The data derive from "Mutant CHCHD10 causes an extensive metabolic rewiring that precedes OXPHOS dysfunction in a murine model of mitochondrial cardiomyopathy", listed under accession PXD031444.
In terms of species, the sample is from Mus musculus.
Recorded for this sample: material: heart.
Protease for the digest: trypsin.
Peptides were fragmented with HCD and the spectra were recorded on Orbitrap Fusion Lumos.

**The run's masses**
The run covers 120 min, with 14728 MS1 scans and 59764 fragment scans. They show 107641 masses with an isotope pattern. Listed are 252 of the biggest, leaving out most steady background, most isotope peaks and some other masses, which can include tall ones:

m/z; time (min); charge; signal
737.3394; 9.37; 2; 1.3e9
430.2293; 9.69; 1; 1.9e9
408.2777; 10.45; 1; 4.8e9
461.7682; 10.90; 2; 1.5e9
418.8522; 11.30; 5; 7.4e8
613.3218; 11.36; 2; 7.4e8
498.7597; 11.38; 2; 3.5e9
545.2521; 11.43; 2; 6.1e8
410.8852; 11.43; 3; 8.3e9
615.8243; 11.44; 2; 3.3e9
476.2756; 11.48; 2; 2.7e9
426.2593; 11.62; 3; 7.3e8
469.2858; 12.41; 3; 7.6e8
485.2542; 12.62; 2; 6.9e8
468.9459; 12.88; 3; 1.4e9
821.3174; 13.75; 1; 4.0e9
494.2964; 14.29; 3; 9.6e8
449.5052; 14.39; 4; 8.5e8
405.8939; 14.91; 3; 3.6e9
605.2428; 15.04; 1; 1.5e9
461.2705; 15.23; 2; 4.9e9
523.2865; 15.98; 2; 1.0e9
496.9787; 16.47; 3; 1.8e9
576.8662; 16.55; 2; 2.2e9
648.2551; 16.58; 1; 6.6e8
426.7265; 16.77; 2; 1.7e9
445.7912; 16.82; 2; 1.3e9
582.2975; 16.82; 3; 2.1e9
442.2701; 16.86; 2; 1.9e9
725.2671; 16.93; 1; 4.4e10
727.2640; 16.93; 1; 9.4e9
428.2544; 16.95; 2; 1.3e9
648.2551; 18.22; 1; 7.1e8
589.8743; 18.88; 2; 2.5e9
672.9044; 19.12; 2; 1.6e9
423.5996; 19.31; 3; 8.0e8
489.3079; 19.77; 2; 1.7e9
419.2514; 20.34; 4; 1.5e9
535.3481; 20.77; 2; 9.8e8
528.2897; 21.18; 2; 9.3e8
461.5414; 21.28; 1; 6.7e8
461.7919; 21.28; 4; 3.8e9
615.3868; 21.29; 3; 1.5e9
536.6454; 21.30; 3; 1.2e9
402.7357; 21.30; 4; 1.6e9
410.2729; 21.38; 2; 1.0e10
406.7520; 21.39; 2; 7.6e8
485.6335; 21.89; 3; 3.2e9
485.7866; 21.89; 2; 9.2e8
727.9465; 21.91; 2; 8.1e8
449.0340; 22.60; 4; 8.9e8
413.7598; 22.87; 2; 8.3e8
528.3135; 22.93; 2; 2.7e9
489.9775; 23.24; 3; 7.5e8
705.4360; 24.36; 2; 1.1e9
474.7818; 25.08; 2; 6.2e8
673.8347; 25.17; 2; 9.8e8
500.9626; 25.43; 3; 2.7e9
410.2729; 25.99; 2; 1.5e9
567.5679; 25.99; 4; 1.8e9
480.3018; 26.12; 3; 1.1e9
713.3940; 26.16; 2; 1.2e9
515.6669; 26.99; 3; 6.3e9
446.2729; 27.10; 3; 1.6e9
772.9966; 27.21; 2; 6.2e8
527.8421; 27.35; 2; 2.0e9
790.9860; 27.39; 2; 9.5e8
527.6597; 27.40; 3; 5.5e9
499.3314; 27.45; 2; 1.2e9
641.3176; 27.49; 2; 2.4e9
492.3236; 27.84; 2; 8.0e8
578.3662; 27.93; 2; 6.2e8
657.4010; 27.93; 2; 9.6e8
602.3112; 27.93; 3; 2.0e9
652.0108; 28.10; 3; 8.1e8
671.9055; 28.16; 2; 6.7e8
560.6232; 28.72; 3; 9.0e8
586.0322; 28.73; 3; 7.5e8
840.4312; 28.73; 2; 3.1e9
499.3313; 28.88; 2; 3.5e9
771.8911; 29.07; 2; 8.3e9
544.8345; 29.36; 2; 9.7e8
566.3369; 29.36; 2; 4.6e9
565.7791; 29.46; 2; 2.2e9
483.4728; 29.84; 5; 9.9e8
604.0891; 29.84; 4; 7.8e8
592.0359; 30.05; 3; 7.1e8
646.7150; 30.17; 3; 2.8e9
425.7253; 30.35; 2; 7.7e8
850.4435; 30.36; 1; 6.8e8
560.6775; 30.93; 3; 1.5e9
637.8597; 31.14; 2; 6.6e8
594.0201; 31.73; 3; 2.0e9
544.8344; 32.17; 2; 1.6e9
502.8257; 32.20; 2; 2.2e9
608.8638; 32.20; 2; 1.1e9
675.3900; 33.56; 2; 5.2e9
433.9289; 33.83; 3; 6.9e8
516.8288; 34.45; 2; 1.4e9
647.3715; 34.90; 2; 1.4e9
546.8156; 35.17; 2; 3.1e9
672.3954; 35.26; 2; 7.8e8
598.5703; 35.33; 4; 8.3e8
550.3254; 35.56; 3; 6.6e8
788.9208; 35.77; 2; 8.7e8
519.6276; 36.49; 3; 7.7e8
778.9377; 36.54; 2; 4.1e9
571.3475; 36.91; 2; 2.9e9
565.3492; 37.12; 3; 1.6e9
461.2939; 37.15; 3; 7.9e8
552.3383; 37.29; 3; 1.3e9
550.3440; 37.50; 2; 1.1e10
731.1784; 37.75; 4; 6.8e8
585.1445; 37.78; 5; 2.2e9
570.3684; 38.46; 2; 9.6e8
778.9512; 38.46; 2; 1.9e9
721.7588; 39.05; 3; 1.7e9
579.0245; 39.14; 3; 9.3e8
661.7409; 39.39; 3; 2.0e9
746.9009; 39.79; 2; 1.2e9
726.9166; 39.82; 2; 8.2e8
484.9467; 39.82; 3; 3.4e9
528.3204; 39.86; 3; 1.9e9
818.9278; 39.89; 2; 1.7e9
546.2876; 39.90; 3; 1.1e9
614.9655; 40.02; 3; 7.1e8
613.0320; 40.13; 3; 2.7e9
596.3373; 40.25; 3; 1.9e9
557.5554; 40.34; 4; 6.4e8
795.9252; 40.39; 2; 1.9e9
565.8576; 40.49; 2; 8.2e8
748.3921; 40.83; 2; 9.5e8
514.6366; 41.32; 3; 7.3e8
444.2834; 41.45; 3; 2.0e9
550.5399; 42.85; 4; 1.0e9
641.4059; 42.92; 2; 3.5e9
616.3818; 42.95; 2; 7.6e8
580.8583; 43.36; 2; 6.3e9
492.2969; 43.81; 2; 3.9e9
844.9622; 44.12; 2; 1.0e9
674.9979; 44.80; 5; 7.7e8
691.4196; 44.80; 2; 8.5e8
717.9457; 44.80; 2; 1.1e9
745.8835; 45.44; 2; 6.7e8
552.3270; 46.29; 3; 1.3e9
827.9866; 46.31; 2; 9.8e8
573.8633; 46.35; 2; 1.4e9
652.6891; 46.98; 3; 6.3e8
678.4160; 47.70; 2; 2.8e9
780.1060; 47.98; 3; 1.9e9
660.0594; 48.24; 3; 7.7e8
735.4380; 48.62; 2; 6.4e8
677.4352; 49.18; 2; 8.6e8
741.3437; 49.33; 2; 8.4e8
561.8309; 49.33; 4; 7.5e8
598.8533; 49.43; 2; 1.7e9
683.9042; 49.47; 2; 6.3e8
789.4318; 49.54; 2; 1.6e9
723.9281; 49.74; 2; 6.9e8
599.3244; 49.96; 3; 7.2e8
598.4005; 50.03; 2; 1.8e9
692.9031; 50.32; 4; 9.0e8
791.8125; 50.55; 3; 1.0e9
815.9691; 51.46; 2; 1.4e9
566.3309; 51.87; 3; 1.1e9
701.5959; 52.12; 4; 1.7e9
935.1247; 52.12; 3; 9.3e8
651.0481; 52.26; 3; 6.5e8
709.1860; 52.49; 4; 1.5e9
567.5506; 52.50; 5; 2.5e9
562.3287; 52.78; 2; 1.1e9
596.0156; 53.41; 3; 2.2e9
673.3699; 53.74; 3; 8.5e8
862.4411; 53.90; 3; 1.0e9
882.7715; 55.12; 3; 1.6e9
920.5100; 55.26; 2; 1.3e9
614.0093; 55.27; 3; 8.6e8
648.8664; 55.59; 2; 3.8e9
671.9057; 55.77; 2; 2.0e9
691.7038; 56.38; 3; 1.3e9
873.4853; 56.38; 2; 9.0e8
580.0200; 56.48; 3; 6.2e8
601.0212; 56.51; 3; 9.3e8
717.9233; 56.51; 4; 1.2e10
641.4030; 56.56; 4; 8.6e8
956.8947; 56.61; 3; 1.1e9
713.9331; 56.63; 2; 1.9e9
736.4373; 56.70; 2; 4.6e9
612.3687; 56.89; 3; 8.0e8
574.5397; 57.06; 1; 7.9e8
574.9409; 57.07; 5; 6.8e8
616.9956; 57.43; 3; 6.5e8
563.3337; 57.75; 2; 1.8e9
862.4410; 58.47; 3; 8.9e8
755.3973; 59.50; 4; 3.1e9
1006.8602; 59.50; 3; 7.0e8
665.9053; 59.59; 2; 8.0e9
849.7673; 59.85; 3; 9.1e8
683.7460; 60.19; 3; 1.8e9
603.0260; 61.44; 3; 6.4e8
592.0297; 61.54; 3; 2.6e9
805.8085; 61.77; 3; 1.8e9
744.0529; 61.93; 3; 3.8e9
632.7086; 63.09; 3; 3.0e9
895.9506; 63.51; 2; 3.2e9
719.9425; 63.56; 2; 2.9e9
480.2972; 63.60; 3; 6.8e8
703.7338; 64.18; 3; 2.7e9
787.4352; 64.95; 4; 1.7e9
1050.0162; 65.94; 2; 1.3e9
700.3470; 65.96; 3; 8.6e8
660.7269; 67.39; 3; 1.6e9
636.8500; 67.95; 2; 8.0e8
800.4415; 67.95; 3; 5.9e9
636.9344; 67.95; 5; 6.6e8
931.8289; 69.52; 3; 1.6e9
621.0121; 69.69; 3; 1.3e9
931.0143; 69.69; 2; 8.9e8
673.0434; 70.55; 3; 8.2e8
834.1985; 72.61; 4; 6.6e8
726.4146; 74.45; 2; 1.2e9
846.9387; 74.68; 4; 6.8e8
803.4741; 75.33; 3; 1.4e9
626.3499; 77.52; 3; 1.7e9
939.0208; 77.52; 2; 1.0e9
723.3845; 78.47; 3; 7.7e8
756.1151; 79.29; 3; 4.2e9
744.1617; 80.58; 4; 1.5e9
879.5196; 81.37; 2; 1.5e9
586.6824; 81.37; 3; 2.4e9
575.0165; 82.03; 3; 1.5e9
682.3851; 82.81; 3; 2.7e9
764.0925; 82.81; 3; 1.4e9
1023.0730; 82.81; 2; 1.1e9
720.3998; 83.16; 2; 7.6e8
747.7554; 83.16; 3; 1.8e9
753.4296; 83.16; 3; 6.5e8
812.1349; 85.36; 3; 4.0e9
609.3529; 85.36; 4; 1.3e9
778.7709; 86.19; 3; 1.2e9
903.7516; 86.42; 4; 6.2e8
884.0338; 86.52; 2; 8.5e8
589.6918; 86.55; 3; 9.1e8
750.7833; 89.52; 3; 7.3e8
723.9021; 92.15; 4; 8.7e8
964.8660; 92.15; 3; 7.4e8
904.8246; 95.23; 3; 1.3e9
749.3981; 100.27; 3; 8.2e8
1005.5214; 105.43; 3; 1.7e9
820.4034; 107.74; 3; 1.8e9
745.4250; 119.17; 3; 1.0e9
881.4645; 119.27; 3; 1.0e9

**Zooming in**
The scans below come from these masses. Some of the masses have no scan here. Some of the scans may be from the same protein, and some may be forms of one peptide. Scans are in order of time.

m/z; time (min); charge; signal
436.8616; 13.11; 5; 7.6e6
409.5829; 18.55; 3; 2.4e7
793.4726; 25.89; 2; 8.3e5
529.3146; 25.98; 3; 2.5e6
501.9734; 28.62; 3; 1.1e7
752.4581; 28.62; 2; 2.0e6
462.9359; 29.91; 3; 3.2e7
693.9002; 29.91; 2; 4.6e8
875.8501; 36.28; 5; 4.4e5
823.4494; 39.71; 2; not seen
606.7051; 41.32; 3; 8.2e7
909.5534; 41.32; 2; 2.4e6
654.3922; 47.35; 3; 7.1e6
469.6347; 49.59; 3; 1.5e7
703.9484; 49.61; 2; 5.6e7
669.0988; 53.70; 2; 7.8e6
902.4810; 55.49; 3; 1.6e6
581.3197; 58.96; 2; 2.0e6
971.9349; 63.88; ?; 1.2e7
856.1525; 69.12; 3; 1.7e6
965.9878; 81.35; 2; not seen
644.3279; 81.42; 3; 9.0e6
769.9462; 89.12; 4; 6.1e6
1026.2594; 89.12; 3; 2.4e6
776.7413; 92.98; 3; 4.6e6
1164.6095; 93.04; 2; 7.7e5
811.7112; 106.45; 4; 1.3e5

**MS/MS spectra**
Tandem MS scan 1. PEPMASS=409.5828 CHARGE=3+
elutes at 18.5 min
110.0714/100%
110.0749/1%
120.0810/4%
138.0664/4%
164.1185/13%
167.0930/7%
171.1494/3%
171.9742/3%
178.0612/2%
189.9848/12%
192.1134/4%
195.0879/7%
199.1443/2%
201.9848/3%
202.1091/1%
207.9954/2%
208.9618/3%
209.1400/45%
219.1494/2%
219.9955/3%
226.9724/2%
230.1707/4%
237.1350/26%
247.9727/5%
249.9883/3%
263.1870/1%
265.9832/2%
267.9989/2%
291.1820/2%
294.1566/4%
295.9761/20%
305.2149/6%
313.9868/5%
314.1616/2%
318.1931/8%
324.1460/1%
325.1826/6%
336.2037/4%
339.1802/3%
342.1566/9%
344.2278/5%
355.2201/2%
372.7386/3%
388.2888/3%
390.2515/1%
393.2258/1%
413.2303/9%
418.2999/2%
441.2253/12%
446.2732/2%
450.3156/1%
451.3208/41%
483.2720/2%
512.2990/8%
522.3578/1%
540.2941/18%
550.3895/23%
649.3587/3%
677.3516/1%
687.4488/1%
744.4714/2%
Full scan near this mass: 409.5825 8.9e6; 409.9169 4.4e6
Peaks accounted for:
451.3208,y1
550.3895,y2
687.4488,y3
344.2278,y3²⁺
744.4714,y4
372.7386,y4²⁺
446.2732,y5²⁺
237.1350,b2
336.2037,b3
483.2720,b4
540.2941,b5
677.3516,b6
339.1802,b6²⁺
318.1931,b3-H2O
209.1400,a2
512.2990,a5
649.3587,a6
167.0930,int(GH-CO)
171.1494,int(VV-CO)
195.0879,int(GH)
199.1443,int(VV)
294.1566,int(GHV)
342.1566,int(FGH)
441.2253,int(VFGH)
110.0714,immonium H
120.0810,immonium F
305.2149,cleaved tag
Candidate peptides:
* HVVFGHVK[TMTpro] | 99%

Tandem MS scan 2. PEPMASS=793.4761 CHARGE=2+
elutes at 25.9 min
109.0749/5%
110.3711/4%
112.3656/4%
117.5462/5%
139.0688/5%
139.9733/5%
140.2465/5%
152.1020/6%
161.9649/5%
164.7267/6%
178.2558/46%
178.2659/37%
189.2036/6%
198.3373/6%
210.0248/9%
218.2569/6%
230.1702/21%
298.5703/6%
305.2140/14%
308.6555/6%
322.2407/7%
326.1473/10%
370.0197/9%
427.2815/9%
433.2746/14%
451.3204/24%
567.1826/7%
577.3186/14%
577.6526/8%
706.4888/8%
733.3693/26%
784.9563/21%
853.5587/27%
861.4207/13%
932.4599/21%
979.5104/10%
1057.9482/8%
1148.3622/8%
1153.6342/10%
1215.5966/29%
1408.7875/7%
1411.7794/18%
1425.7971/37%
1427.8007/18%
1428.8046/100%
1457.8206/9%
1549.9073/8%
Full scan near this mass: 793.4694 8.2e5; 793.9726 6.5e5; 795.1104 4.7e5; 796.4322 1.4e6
Peaks accounted for:
451.3204,y1
706.4888,y3
853.5587,y4
427.2815,y4²⁺
433.2746,b1
733.3693,b4
979.5104,b6
784.9563,parent-NH3²⁺
305.2140,cleaved tag
Candidate peptides:
* [TMTpro]-QQGDFVRK[TMTpro] | 90%

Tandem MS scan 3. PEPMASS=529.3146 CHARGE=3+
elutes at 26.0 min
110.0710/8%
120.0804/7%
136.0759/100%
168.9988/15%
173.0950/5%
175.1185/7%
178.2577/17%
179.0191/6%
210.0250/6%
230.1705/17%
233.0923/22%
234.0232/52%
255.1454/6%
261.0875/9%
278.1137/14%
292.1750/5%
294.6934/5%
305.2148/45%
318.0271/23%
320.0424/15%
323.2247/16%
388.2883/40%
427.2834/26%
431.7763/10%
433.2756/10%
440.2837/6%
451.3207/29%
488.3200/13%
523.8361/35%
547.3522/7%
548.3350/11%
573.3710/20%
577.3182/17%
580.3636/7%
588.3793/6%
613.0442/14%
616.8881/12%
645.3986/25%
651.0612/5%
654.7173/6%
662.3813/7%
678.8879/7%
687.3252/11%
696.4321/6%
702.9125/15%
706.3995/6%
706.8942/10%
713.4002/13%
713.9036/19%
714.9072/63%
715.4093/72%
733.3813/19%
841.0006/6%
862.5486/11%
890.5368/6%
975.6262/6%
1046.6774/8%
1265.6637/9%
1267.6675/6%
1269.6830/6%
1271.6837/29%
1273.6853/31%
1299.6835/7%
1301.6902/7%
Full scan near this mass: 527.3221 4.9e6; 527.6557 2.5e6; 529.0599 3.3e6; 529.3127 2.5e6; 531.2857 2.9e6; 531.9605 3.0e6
The same neutral mass as scan 2, in a different charge state and at about the same time. Shared peaks include that scan's b1, b4, y1 and y4²⁺.
Peaks accounted for:
451.3207,y1
427.2834,y4²⁺
433.2756,b1
733.3813,b4
120.0804,immonium F
305.2148,cleaved tag
Candidate peptides:
* [TMTpro]-QQGDFVRK[TMTpro] | 85%

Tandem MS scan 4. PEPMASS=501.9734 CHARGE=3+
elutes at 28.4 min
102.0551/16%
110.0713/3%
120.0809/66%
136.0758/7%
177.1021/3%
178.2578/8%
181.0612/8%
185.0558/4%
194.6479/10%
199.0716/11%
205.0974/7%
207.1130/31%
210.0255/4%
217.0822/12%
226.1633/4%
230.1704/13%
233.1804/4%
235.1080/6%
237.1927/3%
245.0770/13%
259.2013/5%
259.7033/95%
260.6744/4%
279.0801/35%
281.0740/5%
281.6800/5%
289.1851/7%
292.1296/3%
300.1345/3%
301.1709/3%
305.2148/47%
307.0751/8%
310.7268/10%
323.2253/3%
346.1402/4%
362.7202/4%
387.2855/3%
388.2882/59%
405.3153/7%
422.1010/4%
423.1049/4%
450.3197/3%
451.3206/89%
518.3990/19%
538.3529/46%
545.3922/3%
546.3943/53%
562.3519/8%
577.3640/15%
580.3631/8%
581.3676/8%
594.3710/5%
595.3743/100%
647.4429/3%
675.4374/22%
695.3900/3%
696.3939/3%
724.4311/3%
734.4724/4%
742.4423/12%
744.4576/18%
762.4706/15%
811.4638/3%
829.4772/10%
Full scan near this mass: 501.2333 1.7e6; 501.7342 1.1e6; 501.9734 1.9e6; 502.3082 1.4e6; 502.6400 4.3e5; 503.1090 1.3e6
Peaks accounted for:
451.3206,y1
226.1633,y1²⁺
538.3529,y2
595.3743,y3
742.4423,y4
829.4772,y5
546.3943,b2
675.4374,b3
762.4706,b4
260.6744,y2-H2O²⁺
577.3640,y3-H2O
289.1851,y3-H2O²⁺
724.4311,y4-H2O
362.7202,y4-H2O²⁺
811.4638,y5-H2O
744.4576,b4-H2O
405.3153,a1
518.3990,a2
647.4429,a3
734.4724,a4
177.1021,int(FG-CO)
199.0716,int(ES-H2O)
205.0974,int(FG)
207.1130,int(SF-CO)
217.0822,int(ES)
235.1080,int(SF)
292.1296,int(SFG)
102.0551,immonium E
120.0809,immonium F
305.2148,cleaved tag
Candidate peptides:
* K[TMTpro]IESFGSK[TMTpro] | 90%

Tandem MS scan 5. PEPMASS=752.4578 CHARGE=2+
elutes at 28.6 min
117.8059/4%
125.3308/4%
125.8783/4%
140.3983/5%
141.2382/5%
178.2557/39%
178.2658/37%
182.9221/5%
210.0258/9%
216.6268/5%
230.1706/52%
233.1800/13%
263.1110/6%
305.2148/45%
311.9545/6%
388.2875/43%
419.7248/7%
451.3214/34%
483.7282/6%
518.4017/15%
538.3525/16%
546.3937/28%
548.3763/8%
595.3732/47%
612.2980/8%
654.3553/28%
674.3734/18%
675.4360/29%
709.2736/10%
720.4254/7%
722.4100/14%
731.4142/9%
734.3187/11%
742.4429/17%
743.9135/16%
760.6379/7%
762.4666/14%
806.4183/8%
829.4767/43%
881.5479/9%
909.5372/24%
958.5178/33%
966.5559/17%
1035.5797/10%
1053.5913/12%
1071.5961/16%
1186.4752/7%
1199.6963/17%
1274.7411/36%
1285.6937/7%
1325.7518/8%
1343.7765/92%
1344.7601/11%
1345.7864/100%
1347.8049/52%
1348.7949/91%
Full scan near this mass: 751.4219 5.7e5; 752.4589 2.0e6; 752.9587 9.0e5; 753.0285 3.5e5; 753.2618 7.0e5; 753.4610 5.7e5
Same neutral mass as scan 4, at another charge and at about the same time. The peaks in common include that scan's b2, b3, b4, y1, y2, y3, y4 and y5.
Peaks accounted for:
451.3214,y1
538.3525,y2
595.3732,y3
742.4429,y4
829.4767,y5
958.5178,y6
1071.5961,y7
546.3937,b2
675.4360,b3
762.4666,b4
909.5372,b5
966.5559,b6
1053.5913,b7
1035.5797,b7-H2O
518.4017,a2
881.5479,a5
305.2148,cleaved tag
Candidate peptides:
* K[TMTpro]IESFGSK[TMTpro] | 80%
* [TMTpro]-KIESFGSK[TMTpro] | 20%

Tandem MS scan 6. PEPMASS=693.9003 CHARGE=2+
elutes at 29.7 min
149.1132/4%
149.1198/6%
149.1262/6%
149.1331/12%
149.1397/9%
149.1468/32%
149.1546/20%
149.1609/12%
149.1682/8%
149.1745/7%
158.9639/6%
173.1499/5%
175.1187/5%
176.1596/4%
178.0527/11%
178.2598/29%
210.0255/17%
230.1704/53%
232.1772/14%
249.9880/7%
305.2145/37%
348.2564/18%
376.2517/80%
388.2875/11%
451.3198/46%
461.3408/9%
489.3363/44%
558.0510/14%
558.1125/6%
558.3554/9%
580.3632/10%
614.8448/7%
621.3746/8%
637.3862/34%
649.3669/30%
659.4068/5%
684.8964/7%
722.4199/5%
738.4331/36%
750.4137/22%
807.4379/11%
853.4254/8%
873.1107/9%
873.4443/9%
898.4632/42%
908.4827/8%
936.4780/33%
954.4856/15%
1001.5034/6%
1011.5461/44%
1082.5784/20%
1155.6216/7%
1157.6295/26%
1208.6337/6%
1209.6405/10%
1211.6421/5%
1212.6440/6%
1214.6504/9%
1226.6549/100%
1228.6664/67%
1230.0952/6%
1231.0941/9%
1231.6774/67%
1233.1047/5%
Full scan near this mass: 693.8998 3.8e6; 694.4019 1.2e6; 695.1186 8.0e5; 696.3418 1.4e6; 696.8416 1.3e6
Peaks accounted for:
451.3198,y1
580.3632,y2
637.3862,y3
738.4331,y4
898.4632,y5
1011.5461,y6
376.2517,b1
489.3363,b2
649.3669,b3
750.4137,b4
807.4379,b5
936.4780,b6
348.2564,a1
461.3408,a2
621.3746,a3
722.4199,a4
908.4827,a6
684.8964,parent-H2O²⁺
305.2145,cleaved tag
Candidate peptides:
* [TMTpro]-ALC[Carbamidomethyl]TGEK[TMTpro] | 99%

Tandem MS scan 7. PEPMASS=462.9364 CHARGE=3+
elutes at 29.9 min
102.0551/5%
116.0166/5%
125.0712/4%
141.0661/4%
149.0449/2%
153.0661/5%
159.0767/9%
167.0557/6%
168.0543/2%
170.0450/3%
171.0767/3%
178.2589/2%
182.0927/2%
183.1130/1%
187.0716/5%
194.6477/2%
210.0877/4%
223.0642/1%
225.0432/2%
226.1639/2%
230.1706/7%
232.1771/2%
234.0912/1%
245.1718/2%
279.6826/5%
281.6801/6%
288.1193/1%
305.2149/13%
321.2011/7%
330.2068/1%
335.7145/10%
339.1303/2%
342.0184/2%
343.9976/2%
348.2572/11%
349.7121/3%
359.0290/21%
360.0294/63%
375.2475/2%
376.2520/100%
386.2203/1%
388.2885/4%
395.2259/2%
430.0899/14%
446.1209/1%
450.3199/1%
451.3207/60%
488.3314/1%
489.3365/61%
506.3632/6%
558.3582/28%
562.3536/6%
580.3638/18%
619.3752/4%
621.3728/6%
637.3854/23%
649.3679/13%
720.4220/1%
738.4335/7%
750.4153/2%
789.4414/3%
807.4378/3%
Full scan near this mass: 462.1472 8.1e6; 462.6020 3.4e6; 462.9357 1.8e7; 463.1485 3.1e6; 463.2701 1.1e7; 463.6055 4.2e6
Same neutral mass as scan 6, at another charge and at about the same time. Recurring here: that scan's b2, b3, b4, b5, y1, y2, y3 and y4.
Peaks accounted for:
451.3207,y1
226.1639,y1²⁺
580.3638,y2
637.3854,y3
738.4335,y4
376.2520,b1
489.3365,b2
649.3679,b3
750.4153,b4
807.4378,b5
562.3536,y2-H2O
281.6801,y2-H2O²⁺
619.3752,y3-H2O
720.4220,y4-H2O
348.2572,a1
621.3728,a3
141.0661,int(TG-H2O)
159.0767,int(TG)
187.0716,int(GE)
288.1193,int(TGE)
102.0551,immonium E
305.2149,cleaved tag
Candidate peptides:
* [TMTpro]-ALC[Carbamidomethyl]TGEK[TMTpro] | 99%

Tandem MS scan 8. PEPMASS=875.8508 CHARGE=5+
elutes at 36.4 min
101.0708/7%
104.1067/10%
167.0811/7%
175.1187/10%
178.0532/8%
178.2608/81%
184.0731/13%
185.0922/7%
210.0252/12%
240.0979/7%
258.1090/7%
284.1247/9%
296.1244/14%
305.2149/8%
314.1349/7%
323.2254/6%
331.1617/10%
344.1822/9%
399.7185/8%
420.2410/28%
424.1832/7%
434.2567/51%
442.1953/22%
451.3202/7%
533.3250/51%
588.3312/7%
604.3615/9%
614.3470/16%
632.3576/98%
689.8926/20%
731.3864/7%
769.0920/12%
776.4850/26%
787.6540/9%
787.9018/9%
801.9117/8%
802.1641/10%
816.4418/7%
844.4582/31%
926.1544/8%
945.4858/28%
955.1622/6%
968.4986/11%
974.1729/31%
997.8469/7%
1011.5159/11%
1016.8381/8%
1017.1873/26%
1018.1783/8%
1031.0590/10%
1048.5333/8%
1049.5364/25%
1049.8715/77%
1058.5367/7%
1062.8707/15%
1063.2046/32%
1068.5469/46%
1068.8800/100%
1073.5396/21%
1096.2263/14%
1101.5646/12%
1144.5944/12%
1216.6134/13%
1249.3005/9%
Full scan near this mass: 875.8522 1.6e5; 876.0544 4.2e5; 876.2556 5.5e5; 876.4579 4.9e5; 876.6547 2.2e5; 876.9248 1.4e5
Peaks accounted for:
175.1187,y1
689.8926,y8²⁺
1031.0590,y14²⁺
926.1544,y22³⁺
955.1622,y23³⁺
974.1729,y24³⁺
1017.1873,y25³⁺
1049.5364,y26³⁺
1068.5469,y27³⁺
1101.5646,y28³⁺
434.2567,b1
632.3576,b3
816.4418,b5
945.4858,b6
1073.5396,b7
614.3470,b3-H2O
604.3615,a3
240.0979,int(AGE-H2O)
258.1090,int(AGE)
284.1247,int(GPE)
296.1244,int(PSE-H2O)
314.1349,int(PSE)
344.1822,int(LTE)
442.1953,int(PSEQ)
101.0708,immonium Q
305.2149,cleaved tag
1049.8715,y26³⁺ iso1
1068.8800,y27³⁺ iso1
Candidate peptides:
* [TMTpro]-EPTPSEQVGPEGSGSAAGESRPILTEEERQEQTK[TMTpro]R | 90%

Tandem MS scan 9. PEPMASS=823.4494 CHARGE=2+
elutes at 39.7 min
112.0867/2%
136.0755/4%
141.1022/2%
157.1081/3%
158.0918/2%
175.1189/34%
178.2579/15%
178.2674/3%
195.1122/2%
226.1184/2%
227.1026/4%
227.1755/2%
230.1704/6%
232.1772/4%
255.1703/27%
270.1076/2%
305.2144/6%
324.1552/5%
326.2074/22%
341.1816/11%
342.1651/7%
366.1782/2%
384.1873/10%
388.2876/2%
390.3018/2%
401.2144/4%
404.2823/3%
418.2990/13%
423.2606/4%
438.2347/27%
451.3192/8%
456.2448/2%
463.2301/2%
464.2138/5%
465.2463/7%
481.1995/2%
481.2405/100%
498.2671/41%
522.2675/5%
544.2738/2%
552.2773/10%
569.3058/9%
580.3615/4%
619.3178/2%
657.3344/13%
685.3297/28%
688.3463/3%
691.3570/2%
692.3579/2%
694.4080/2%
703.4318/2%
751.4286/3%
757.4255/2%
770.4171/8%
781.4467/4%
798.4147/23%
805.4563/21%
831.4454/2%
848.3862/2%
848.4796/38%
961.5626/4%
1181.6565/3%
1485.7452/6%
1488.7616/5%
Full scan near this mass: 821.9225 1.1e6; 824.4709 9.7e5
Peaks accounted for:
451.3192,y1
580.3615,y2
694.4080,y3
751.4286,y4
848.4796,y5
961.5626,y6
1181.6565,y8
465.2463,b1
522.2675,b2
685.3297,b3
798.4147,b4
831.4454,y5-NH3
657.3344,a3
770.4171,a4
136.0755,immonium Y
305.2144,cleaved tag
Candidate peptides:
* [TMTpro]-C[Carbamidomethyl]GYLPGNEK[TMTpro] | 99%

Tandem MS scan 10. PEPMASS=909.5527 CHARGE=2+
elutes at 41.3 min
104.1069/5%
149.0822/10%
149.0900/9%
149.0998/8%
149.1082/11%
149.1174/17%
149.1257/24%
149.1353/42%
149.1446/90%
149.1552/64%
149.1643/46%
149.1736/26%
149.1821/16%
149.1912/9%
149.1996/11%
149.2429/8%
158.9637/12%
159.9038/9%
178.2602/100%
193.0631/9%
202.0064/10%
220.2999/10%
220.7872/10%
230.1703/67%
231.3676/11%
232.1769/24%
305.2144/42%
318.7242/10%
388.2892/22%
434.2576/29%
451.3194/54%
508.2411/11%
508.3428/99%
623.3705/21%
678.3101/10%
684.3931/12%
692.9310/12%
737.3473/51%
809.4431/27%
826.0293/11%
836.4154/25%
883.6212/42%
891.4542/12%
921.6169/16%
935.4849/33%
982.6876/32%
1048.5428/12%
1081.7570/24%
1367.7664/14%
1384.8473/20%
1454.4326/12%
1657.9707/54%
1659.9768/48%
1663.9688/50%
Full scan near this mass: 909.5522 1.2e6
Peaks accounted for:
451.3194,y1
883.6212,y2
982.6876,y3
1081.7570,y4
1384.8473,y7
692.9310,y7²⁺
434.2576,b1
737.3473,b4
836.4154,b5
935.4849,b6
1367.7664,b7
684.3931,b7²⁺
305.2144,cleaved tag
Candidate peptides:
* [TMTpro]-EGMDVVK[TMTpro]K[TMTpro] | 99%

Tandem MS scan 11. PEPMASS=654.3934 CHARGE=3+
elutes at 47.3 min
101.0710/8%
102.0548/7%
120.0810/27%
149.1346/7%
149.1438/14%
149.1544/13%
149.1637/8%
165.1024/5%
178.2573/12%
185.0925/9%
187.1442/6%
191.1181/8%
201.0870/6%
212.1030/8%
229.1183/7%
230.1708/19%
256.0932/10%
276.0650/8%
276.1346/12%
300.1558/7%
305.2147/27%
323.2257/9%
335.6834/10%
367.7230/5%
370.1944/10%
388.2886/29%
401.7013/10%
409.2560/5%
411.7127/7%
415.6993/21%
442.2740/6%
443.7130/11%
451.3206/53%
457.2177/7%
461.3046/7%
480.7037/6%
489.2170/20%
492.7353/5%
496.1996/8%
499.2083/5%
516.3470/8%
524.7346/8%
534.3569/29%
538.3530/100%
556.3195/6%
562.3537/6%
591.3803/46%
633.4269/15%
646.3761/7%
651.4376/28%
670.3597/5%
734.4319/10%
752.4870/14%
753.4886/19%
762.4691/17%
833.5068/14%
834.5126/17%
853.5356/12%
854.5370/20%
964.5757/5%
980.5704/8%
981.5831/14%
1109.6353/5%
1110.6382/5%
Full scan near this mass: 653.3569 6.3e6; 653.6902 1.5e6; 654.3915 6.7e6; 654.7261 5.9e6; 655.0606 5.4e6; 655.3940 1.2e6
Peaks accounted for:
451.3206,y1
538.3530,y2
651.4376,y3
752.4870,y4
853.5356,y5
981.5831,y6
534.3569,b2
633.4269,b3
762.4691,b4
833.5068,b5
980.5704,b6
556.3195,y7-NH3²⁺
516.3470,b2-H2O
201.0870,int(EA)
229.1183,int(VE)
276.1346,int(FQ)
300.1558,int(VEA)
101.0710,immonium Q
102.0548,immonium E
120.0810,immonium F
305.2147,cleaved tag
Candidate peptides:
* TK[TMTpro]VEAFQTTISK[TMTpro] | 99%

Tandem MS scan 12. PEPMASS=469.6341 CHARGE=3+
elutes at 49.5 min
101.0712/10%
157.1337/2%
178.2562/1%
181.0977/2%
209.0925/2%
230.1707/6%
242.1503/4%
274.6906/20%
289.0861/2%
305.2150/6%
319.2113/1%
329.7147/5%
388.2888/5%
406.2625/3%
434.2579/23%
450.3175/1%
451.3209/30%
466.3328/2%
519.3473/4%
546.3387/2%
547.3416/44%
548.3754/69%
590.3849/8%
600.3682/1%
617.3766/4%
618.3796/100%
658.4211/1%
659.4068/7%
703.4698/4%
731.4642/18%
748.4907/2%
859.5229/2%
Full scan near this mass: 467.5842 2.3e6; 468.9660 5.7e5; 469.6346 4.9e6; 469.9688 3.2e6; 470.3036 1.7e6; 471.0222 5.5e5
Peaks accounted for:
451.3209,y1
548.3754,y2
274.6906,y2²⁺
434.2579,b1
547.3416,b2
618.3796,b3
731.4642,b4
859.5229,b5
658.4211,y3-H2O
659.4068,y3-NH3
600.3682,b3-H2O
406.2625,a1
519.3473,a2
590.3849,a3
703.4698,a4
242.1503,int(LQ)
101.0712,immonium Q
305.2150,cleaved tag
Candidate peptides:
* [TMTpro]-ELALQPK[TMTpro] | 99%

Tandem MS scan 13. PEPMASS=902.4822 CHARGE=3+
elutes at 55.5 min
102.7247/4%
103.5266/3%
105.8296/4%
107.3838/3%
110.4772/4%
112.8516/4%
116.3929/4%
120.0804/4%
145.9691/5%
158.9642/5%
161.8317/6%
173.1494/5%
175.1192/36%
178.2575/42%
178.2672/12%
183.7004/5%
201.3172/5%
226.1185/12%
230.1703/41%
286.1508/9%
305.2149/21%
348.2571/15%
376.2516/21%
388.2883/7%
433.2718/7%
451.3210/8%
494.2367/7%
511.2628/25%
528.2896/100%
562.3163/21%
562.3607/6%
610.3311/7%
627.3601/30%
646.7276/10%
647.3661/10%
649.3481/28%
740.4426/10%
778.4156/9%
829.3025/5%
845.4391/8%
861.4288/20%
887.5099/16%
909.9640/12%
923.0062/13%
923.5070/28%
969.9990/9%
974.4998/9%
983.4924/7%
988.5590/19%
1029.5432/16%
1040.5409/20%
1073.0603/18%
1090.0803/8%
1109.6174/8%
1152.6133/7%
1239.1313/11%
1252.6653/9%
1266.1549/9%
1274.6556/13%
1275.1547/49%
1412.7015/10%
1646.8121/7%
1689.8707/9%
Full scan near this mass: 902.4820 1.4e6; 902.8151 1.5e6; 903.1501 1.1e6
Peaks accounted for:
175.1192,y1
528.2896,y4
627.3601,y5
740.4426,y6
887.5099,y7
988.5590,y8
1252.6653,y10
1412.7015,y11
923.0062,y12²⁺
376.2516,b1
433.2718,b2
562.3163,b3
649.3481,b4
861.4288,b6
647.3661,b7²⁺
909.9640,b11²⁺
983.4924,b12²⁺
1266.1549,b17²⁺
286.1508,y2-NH3
511.2628,y4-NH3
610.3311,y5-NH3
974.4998,b12-H2O²⁺
348.2571,a1
226.1185,int(PQ)
120.0804,immonium F
305.2149,cleaved tag
923.5070,y12²⁺ iso1
Candidate peptides:
* [TMTpro]-AGESPDK[TMTpro]C[Carbamidomethyl]TYTFIVPQQR | 99%

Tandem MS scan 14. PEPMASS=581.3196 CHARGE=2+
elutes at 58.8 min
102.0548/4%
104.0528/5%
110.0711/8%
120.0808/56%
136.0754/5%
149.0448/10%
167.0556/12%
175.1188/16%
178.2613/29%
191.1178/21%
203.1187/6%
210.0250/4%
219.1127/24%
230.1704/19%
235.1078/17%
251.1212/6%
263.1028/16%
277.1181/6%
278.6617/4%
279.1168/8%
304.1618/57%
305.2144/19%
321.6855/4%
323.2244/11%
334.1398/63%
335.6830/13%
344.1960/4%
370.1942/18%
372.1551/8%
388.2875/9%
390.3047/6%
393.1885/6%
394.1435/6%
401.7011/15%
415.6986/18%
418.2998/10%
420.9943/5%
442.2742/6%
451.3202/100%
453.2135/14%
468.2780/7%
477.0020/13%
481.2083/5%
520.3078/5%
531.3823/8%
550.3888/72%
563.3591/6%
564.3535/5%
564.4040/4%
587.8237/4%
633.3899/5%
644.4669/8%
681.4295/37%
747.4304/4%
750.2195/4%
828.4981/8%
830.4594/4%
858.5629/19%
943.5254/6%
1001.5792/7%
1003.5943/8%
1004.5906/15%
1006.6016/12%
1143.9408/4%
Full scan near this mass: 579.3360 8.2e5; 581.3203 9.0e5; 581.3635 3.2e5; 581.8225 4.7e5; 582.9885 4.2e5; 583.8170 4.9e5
Peaks accounted for:
451.3202,y1
550.3888,y2
681.4295,y3
828.4981,y4
943.5254,y5
219.1127,b2
334.1398,b3
481.2083,b4
191.1178,a2
453.2135,a4
235.1078,int(DF-CO)
251.1212,int(FM-CO)
263.1028,int(DF)
279.1168,int(FM)
394.1435,int(DFM)
104.0528,immonium M
120.0808,immonium F
305.2144,cleaved tag
Candidate peptides:
* FADFMVK[TMTpro] | 95%

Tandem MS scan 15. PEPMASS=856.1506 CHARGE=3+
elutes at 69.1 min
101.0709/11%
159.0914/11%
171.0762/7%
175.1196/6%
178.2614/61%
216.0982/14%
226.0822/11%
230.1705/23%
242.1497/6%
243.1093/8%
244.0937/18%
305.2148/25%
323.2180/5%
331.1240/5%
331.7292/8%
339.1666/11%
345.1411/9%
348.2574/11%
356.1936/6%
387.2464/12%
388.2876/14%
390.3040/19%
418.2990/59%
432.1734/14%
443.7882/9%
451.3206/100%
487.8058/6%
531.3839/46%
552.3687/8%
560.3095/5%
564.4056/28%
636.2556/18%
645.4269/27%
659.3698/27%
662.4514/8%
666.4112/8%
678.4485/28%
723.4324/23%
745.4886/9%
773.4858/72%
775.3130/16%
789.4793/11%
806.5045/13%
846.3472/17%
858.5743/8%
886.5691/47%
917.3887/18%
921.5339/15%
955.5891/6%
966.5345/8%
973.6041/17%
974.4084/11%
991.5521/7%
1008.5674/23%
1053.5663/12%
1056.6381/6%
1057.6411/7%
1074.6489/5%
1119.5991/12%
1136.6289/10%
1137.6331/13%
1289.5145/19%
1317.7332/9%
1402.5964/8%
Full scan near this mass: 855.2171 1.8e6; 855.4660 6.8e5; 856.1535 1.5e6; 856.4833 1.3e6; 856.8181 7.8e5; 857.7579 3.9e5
Peaks accounted for:
451.3206,y1
564.4056,y2
678.4485,y3
806.5045,y4
921.5339,y5
1008.5674,y6
1136.6289,y7
418.2990,b1
531.3839,b2
645.4269,b3
773.4858,b4
886.5691,b5
973.6041,b6
1074.6489,b7
1317.7332,b9
789.4793,y4-NH3
1119.5991,y7-NH3
955.5891,b6-H2O
1056.6381,b7-H2O
390.3040,a1
745.4886,a4
858.5743,a5
216.0982,int(TN)
226.0822,int(NE-H2O)
242.1497,int(QI)
243.1093,int(NQ)
244.0937,int(NE)
331.1240,int(QSD)
345.1411,int(TNE)
356.1936,int(INQ)
432.1734,int(STNE)
101.0709,immonium Q
305.2148,cleaved tag
1057.6411,b7-H2O iso1
1137.6331,y7 iso1
Candidate peptides:
* [TMTpro]-IINQISTNEIQSDQNLK[TMTpro] | 99%

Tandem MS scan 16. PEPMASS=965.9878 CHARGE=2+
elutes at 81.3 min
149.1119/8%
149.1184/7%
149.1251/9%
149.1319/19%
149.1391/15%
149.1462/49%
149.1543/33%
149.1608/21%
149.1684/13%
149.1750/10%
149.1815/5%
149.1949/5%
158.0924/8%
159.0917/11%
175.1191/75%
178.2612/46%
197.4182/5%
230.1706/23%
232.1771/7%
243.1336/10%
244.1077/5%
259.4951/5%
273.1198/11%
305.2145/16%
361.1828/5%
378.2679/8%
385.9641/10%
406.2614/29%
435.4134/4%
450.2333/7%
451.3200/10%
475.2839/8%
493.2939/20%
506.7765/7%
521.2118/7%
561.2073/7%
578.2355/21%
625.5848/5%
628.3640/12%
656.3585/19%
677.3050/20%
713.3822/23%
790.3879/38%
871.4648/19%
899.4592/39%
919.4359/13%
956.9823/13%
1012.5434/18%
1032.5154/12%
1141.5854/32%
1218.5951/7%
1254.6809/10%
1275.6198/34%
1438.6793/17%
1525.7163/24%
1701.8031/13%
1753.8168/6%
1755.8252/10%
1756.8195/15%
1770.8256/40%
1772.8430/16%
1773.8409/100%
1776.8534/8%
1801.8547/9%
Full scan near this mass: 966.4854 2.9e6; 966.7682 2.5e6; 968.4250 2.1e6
Peaks accounted for:
175.1191,y1
361.1828,y3
521.2118,y4
578.2355,y5
677.3050,y6
790.3879,y7
919.4359,y8
1032.5154,y9
1218.5951,y10
1275.6198,y11
1438.6793,y12
1525.7163,y13
406.2614,b1
493.2939,b2
656.3585,b3
713.3822,b4
899.4592,b5
1012.5434,b6
1141.5854,b7
1254.6809,b8
158.0924,y1-NH3
273.1198,y2-NH3
561.2073,y5-NH3
475.2839,b2-H2O
378.2679,a1
628.3640,a3
871.4648,a5
956.9823,parent-H2O²⁺
243.1336,int(IE)
244.1077,int(GW)
159.0917,immonium W
305.2145,cleaved tag
Candidate peptides:
* [TMTpro]-TSYGWIEIVGC[Carbamidomethyl]ADR | 99%

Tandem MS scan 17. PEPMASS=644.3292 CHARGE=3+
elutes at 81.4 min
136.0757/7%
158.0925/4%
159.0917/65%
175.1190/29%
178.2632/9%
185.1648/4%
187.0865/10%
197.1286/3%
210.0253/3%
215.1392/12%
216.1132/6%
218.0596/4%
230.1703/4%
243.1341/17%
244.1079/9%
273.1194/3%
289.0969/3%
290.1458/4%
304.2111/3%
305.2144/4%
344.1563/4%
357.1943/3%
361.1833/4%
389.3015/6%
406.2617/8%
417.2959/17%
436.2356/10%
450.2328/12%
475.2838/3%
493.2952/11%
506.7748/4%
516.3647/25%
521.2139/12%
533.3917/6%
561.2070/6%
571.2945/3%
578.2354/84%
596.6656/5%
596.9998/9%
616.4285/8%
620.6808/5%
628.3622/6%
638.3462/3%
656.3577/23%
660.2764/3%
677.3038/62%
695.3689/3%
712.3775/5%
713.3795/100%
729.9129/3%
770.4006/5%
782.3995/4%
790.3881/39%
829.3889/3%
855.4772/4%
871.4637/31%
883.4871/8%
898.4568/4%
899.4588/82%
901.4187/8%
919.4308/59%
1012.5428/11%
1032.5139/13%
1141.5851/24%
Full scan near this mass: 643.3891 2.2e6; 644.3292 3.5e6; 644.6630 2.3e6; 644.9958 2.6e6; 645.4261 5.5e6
The same neutral mass as scan 16, at another charge and at about the same time. Recurring here: scan 16's y1, y3, y4, y5, y6, y7, y8 and y9.
Peaks accounted for:
175.1190,y1
290.1458,y2
361.1833,y3
521.2139,y4
578.2354,y5
677.3038,y6
790.3881,y7
919.4308,y8
1032.5139,y9
406.2617,b1
493.2952,b2
656.3577,b3
713.3795,b4
899.4588,b5
1012.5428,b6
1141.5851,b7
158.0925,y1-NH3
273.1194,y2-NH3
344.1563,y3-NH3
561.2070,y5-NH3
660.2764,y6-NH3
901.4187,y8-H2O
475.2838,b2-H2O
638.3462,b3-H2O
695.3689,b4-H2O
628.3622,a3
871.4637,a5
215.1392,int(IE-CO)
216.1132,int(GW-CO)
218.0596,int(GC[Carbamidomethyl])
243.1341,int(IE)
244.1079,int(GW)
289.0969,int(GC[Carbamidomethyl]A)
357.1943,int(GWI)
136.0757,immonium Y
159.0917,immonium W
305.2144,cleaved tag
Candidate peptides:
* [TMTpro]-TSYGWIEIVGC[Carbamidomethyl]ADR | 99%

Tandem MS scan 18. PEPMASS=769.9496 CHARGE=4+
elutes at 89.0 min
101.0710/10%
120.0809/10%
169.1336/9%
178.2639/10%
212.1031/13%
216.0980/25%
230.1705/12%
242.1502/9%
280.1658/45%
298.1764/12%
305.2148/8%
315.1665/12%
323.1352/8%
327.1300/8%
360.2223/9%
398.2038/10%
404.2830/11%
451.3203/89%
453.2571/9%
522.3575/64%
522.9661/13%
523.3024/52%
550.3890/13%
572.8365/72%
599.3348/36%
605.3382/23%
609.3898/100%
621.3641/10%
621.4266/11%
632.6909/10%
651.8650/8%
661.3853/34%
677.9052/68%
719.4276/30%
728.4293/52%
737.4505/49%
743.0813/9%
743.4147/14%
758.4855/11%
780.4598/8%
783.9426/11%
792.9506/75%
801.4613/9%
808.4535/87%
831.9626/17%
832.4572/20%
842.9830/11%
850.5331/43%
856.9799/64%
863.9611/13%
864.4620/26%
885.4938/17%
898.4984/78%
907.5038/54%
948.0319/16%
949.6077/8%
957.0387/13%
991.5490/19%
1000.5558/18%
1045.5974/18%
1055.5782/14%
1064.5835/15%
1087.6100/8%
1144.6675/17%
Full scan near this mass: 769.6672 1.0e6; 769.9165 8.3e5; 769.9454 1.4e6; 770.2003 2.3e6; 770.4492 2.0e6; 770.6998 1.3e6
Peaks accounted for:
451.3203,y1
522.3575,y2
609.3898,y3
737.4505,y4
850.5331,y5
949.6077,y6
404.2830,b1
1045.5974,b7
523.3024,b7²⁺
1144.6675,b8
572.8365,b8²⁺
621.3641,b9²⁺
677.9052,b10²⁺
728.4293,b11²⁺
792.9506,b12²⁺
856.9799,b13²⁺
907.5038,b14²⁺
957.0387,b15²⁺
1000.5558,b16²⁺
1064.5835,b17²⁺
360.2223,y4-H2O²⁺
783.9426,b12-H2O²⁺
898.4984,b14-H2O²⁺
948.0319,b15-H2O²⁺
991.5490,b16-H2O²⁺
1055.5782,b17-H2O²⁺
216.0980,int(SQ)
242.1502,int(LQ)
315.1665,int(VSQ)
101.0710,immonium Q
305.2148,cleaved tag
Candidate peptides:
* [TMTpro]-VALRGEDVPLTEQTVSQVLQSAK[TMTpro] | 90%
Probable second peptide in the scan: [TMTpro]-VEGAFPVTMLPGDGVGPELM[Oxidation]HAVK[TMTpro], 4+, precursor 769.67. Ions: y2 550.3890, y3 621.4266, b4 661.3853, y4 758.4855, b5 808.4535

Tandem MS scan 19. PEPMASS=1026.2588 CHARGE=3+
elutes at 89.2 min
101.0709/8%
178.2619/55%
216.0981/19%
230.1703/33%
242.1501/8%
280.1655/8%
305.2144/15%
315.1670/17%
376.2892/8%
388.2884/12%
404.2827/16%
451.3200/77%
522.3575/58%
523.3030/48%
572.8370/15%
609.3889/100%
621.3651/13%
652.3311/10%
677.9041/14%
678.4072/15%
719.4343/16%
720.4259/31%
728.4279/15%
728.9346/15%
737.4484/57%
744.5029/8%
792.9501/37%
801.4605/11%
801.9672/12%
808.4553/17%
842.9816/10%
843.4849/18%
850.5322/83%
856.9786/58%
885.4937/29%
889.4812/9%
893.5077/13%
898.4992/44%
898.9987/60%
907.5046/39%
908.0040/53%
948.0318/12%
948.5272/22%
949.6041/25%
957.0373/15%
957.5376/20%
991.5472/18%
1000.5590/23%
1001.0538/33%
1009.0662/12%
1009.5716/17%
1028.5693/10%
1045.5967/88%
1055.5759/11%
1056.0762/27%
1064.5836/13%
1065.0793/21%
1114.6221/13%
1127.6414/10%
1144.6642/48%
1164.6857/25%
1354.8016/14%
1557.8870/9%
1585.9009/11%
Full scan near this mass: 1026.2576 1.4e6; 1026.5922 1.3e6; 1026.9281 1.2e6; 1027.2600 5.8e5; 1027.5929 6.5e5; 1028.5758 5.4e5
The same neutral mass as scan 18, in a different charge state and at about the same time. Recurring here: scan 18's b16²⁺, b17²⁺, y1, y2, y3, y4, y5 and y6.
Peaks accounted for:
451.3200,y1
522.3575,y2
609.3889,y3
737.4484,y4
850.5322,y5
949.6041,y6
1164.6857,y8
404.2827,b1
744.5029,b4
1045.5967,b7
523.3030,b7²⁺
1144.6642,b8
572.8370,b8²⁺
621.3651,b9²⁺
1354.8016,b10
677.9041,b10²⁺
728.4279,b11²⁺
792.9501,b12²⁺
856.9786,b13²⁺
907.5046,b14²⁺
957.0373,b15²⁺
1000.5590,b16²⁺
1064.5836,b17²⁺
719.4343,y4-H2O
720.4259,y4-NH3
1028.5693,b7-NH3
1127.6414,b8-NH3
898.4992,b14-H2O²⁺
948.0318,b15-H2O²⁺
948.5272,b15-NH3²⁺
991.5472,b16-H2O²⁺
1055.5759,b17-H2O²⁺
1056.0762,b17-NH3²⁺
376.2892,a1
216.0981,int(SQ)
242.1501,int(LQ)
315.1670,int(VSQ)
101.0709,immonium Q
305.2144,cleaved tag
678.4072,b10²⁺ iso1
728.9346,b11²⁺ iso1
898.9987,b14-H2O²⁺ iso1
908.0040,b14²⁺ iso1
957.5376,b15²⁺ iso1
1001.0538,b16²⁺ iso1
1065.0793,b17²⁺ iso1
Candidate peptides:
* [TMTpro]-VALRGEDVPLTEQTVSQVLQSAK[TMTpro] | 99%

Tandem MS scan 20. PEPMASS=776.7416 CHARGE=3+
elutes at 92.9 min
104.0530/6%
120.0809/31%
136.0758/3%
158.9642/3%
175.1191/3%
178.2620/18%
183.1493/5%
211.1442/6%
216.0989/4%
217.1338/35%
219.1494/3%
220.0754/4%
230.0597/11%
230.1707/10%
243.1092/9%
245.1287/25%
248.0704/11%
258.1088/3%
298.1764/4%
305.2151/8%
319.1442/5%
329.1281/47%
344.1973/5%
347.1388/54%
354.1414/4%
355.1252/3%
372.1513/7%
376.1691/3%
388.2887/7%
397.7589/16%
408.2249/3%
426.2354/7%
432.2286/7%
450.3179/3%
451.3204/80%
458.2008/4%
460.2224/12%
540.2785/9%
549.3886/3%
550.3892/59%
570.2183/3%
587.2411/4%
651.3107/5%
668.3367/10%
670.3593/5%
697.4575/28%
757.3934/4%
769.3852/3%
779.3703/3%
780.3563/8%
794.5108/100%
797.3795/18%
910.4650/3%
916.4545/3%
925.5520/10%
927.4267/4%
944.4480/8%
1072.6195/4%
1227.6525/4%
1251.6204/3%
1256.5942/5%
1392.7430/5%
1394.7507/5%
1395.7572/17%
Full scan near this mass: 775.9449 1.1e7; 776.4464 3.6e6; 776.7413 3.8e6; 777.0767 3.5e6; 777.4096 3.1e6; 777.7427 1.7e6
Peaks accounted for:
451.3204,y1
550.3892,y2
697.4575,y3
794.5108,y4
397.7589,y4²⁺
925.5520,y5
1072.6195,y6
248.0704,b2
347.1388,b3
460.2224,b4
670.3593,b6
757.3934,b7
1256.5942,b11
230.0597,b2-H2O
329.1281,b3-H2O
220.0754,a2
319.1442,a3
432.2286,a4
183.1493,int(LP-CO)
211.1442,int(LP)
216.0989,int(SQ)
217.1338,int(PF-CO)
243.1092,int(QN)
245.1287,int(PF)
258.1088,int(QE)
298.1764,int(PLS)
344.1973,int(PFV)
354.1414,int(NQE-H2O)
372.1513,int(NQE)
376.1691,int(FMP)
426.2354,int(PLSQ)
458.2008,int(SQNQ)
540.2785,int(PLSQN)
668.3367,int(PLSQNQ)
104.0530,immonium M
120.0809,immonium F
305.2151,cleaved tag
Candidate peptides:
* C[Carbamidomethyl]SVLPLSQNQEFMPFVK[TMTpro] | 99%

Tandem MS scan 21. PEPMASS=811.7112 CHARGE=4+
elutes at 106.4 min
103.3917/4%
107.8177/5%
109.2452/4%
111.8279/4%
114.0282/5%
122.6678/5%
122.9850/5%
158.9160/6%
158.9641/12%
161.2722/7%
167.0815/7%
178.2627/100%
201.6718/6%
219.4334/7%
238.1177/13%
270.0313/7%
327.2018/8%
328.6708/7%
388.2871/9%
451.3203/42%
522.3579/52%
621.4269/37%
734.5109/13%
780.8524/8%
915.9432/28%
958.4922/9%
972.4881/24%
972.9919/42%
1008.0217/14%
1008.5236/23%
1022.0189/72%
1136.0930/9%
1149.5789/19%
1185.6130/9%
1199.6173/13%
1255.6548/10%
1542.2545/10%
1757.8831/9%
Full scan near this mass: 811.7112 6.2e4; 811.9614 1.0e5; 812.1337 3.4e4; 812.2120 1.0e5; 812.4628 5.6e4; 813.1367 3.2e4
Peaks accounted for:
451.3203,y1
522.3579,y2
621.4269,y3
734.5109,y4
915.9432,b16²⁺
972.4881,b17²⁺
1022.0189,b18²⁺
1149.5789,b21²⁺
1255.6548,b23²⁺
972.9919,b17²⁺ iso1
Candidate peptides:
* RAFSEADMERPLQELGLVPSAVLIVAK[TMTpro] | 90%

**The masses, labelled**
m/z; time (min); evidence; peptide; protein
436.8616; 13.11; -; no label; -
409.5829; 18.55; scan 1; HVVFGHVK[TMTpro]; Ppif
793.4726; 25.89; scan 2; [TMTpro]-QQGDFVRK[TMTpro]; Gars1
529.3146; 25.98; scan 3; [TMTpro]-QQGDFVRK[TMTpro]; Gars1
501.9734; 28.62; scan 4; K[TMTpro]IESFGSK[TMTpro]; Ppif
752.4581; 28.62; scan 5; K[TMTpro]IESFGSK[TMTpro] (site uncertain); Ppif
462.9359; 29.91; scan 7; [TMTpro]-ALC[Carbamidomethyl]TGEK[TMTpro]; Ppif (or a close relative)
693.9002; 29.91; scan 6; [TMTpro]-ALC[Carbamidomethyl]TGEK[TMTpro]; Ppif (or a close relative)
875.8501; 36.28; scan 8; [TMTpro]-EPTPSEQVGPEGSGSAAGESRPILTEEERQEQTK[TMTpro]R; Ubxn1
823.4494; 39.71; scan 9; [TMTpro]-C[Carbamidomethyl]GYLPGNEK[TMTpro]; Psme2
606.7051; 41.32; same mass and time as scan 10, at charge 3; [TMTpro]-EGMDVVK[TMTpro]K[TMTpro]; Ppif
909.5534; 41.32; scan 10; [TMTpro]-EGMDVVK[TMTpro]K[TMTpro]; Ppif
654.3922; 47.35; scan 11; TK[TMTpro]VEAFQTTISK[TMTpro]; Psme2
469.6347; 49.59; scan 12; [TMTpro]-ELALQPK[TMTpro]; Gars1
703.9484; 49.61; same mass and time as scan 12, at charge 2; [TMTpro]-ELALQPK[TMTpro]; Gars1
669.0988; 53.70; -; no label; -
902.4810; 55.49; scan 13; [TMTpro]-AGESPDK[TMTpro]C[Carbamidomethyl]TYTFIVPQQR; Angptl2
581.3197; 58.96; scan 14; FADFMVK[TMTpro]; Gars1
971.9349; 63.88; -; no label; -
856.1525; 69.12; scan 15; [TMTpro]-IINQISTNEIQSDQNLK[TMTpro]; Angptl2
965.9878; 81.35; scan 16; [TMTpro]-TSYGWIEIVGC[Carbamidomethyl]ADR; Gars1
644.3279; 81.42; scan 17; [TMTpro]-TSYGWIEIVGC[Carbamidomethyl]ADR; Gars1
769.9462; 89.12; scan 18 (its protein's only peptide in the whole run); [TMTpro]-VALRGEDVPLTEQTVSQVLQSAK[TMTpro]; Copz1 (rests on one peptide)
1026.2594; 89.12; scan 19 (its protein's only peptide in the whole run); [TMTpro]-VALRGEDVPLTEQTVSQVLQSAK[TMTpro]; Copz1 (rests on one peptide)
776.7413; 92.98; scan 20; C[Carbamidomethyl]SVLPLSQNQEFMPFVK[TMTpro]; Gars1
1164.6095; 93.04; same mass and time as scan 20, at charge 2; C[Carbamidomethyl]SVLPLSQNQEFMPFVK[TMTpro]; Gars1
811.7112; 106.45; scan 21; RAFSEADMERPLQELGLVPSAVLIVAK[TMTpro]; Ubxn1

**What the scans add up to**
- Scans 1, 4, 5, 6, 7 and 10: 4 peptides of Peptidyl-prolyl cis-trans isomerase F, mitochondrial (Ppif, Q99KR7). These scans cover residues 79-85 and 167-189 of its 206 residues. 1 of the peptides could also come from a close relative.
- Scans 2, 3, 12, 14, 16, 17 and 20: 5 peptides of Glycine--tRNA ligase (Gars1, Q9CZD3). These scans cover residues 63-70, 99-105, 188-194, 441-454 and 606-622 of its 729 residues.
- Scans 8 and 21: 2 peptides of UBX domain-containing protein 1 (Ubxn1, Q922Y1). These scans cover residues 63-97 and 267-293 of its 297 residues.
- Scans 9 and 11: 2 peptides of Proteasome activator complex subunit 2 (Psme2, P97372). These scans cover residues 91-99 and 155-166 of its 239 residues.
- Scans 13 and 15: 2 peptides of Angiopoietin-related protein 2 (Angptl2, Q9R045). These scans cover residues 47-64 and 233-249 of its 493 residues.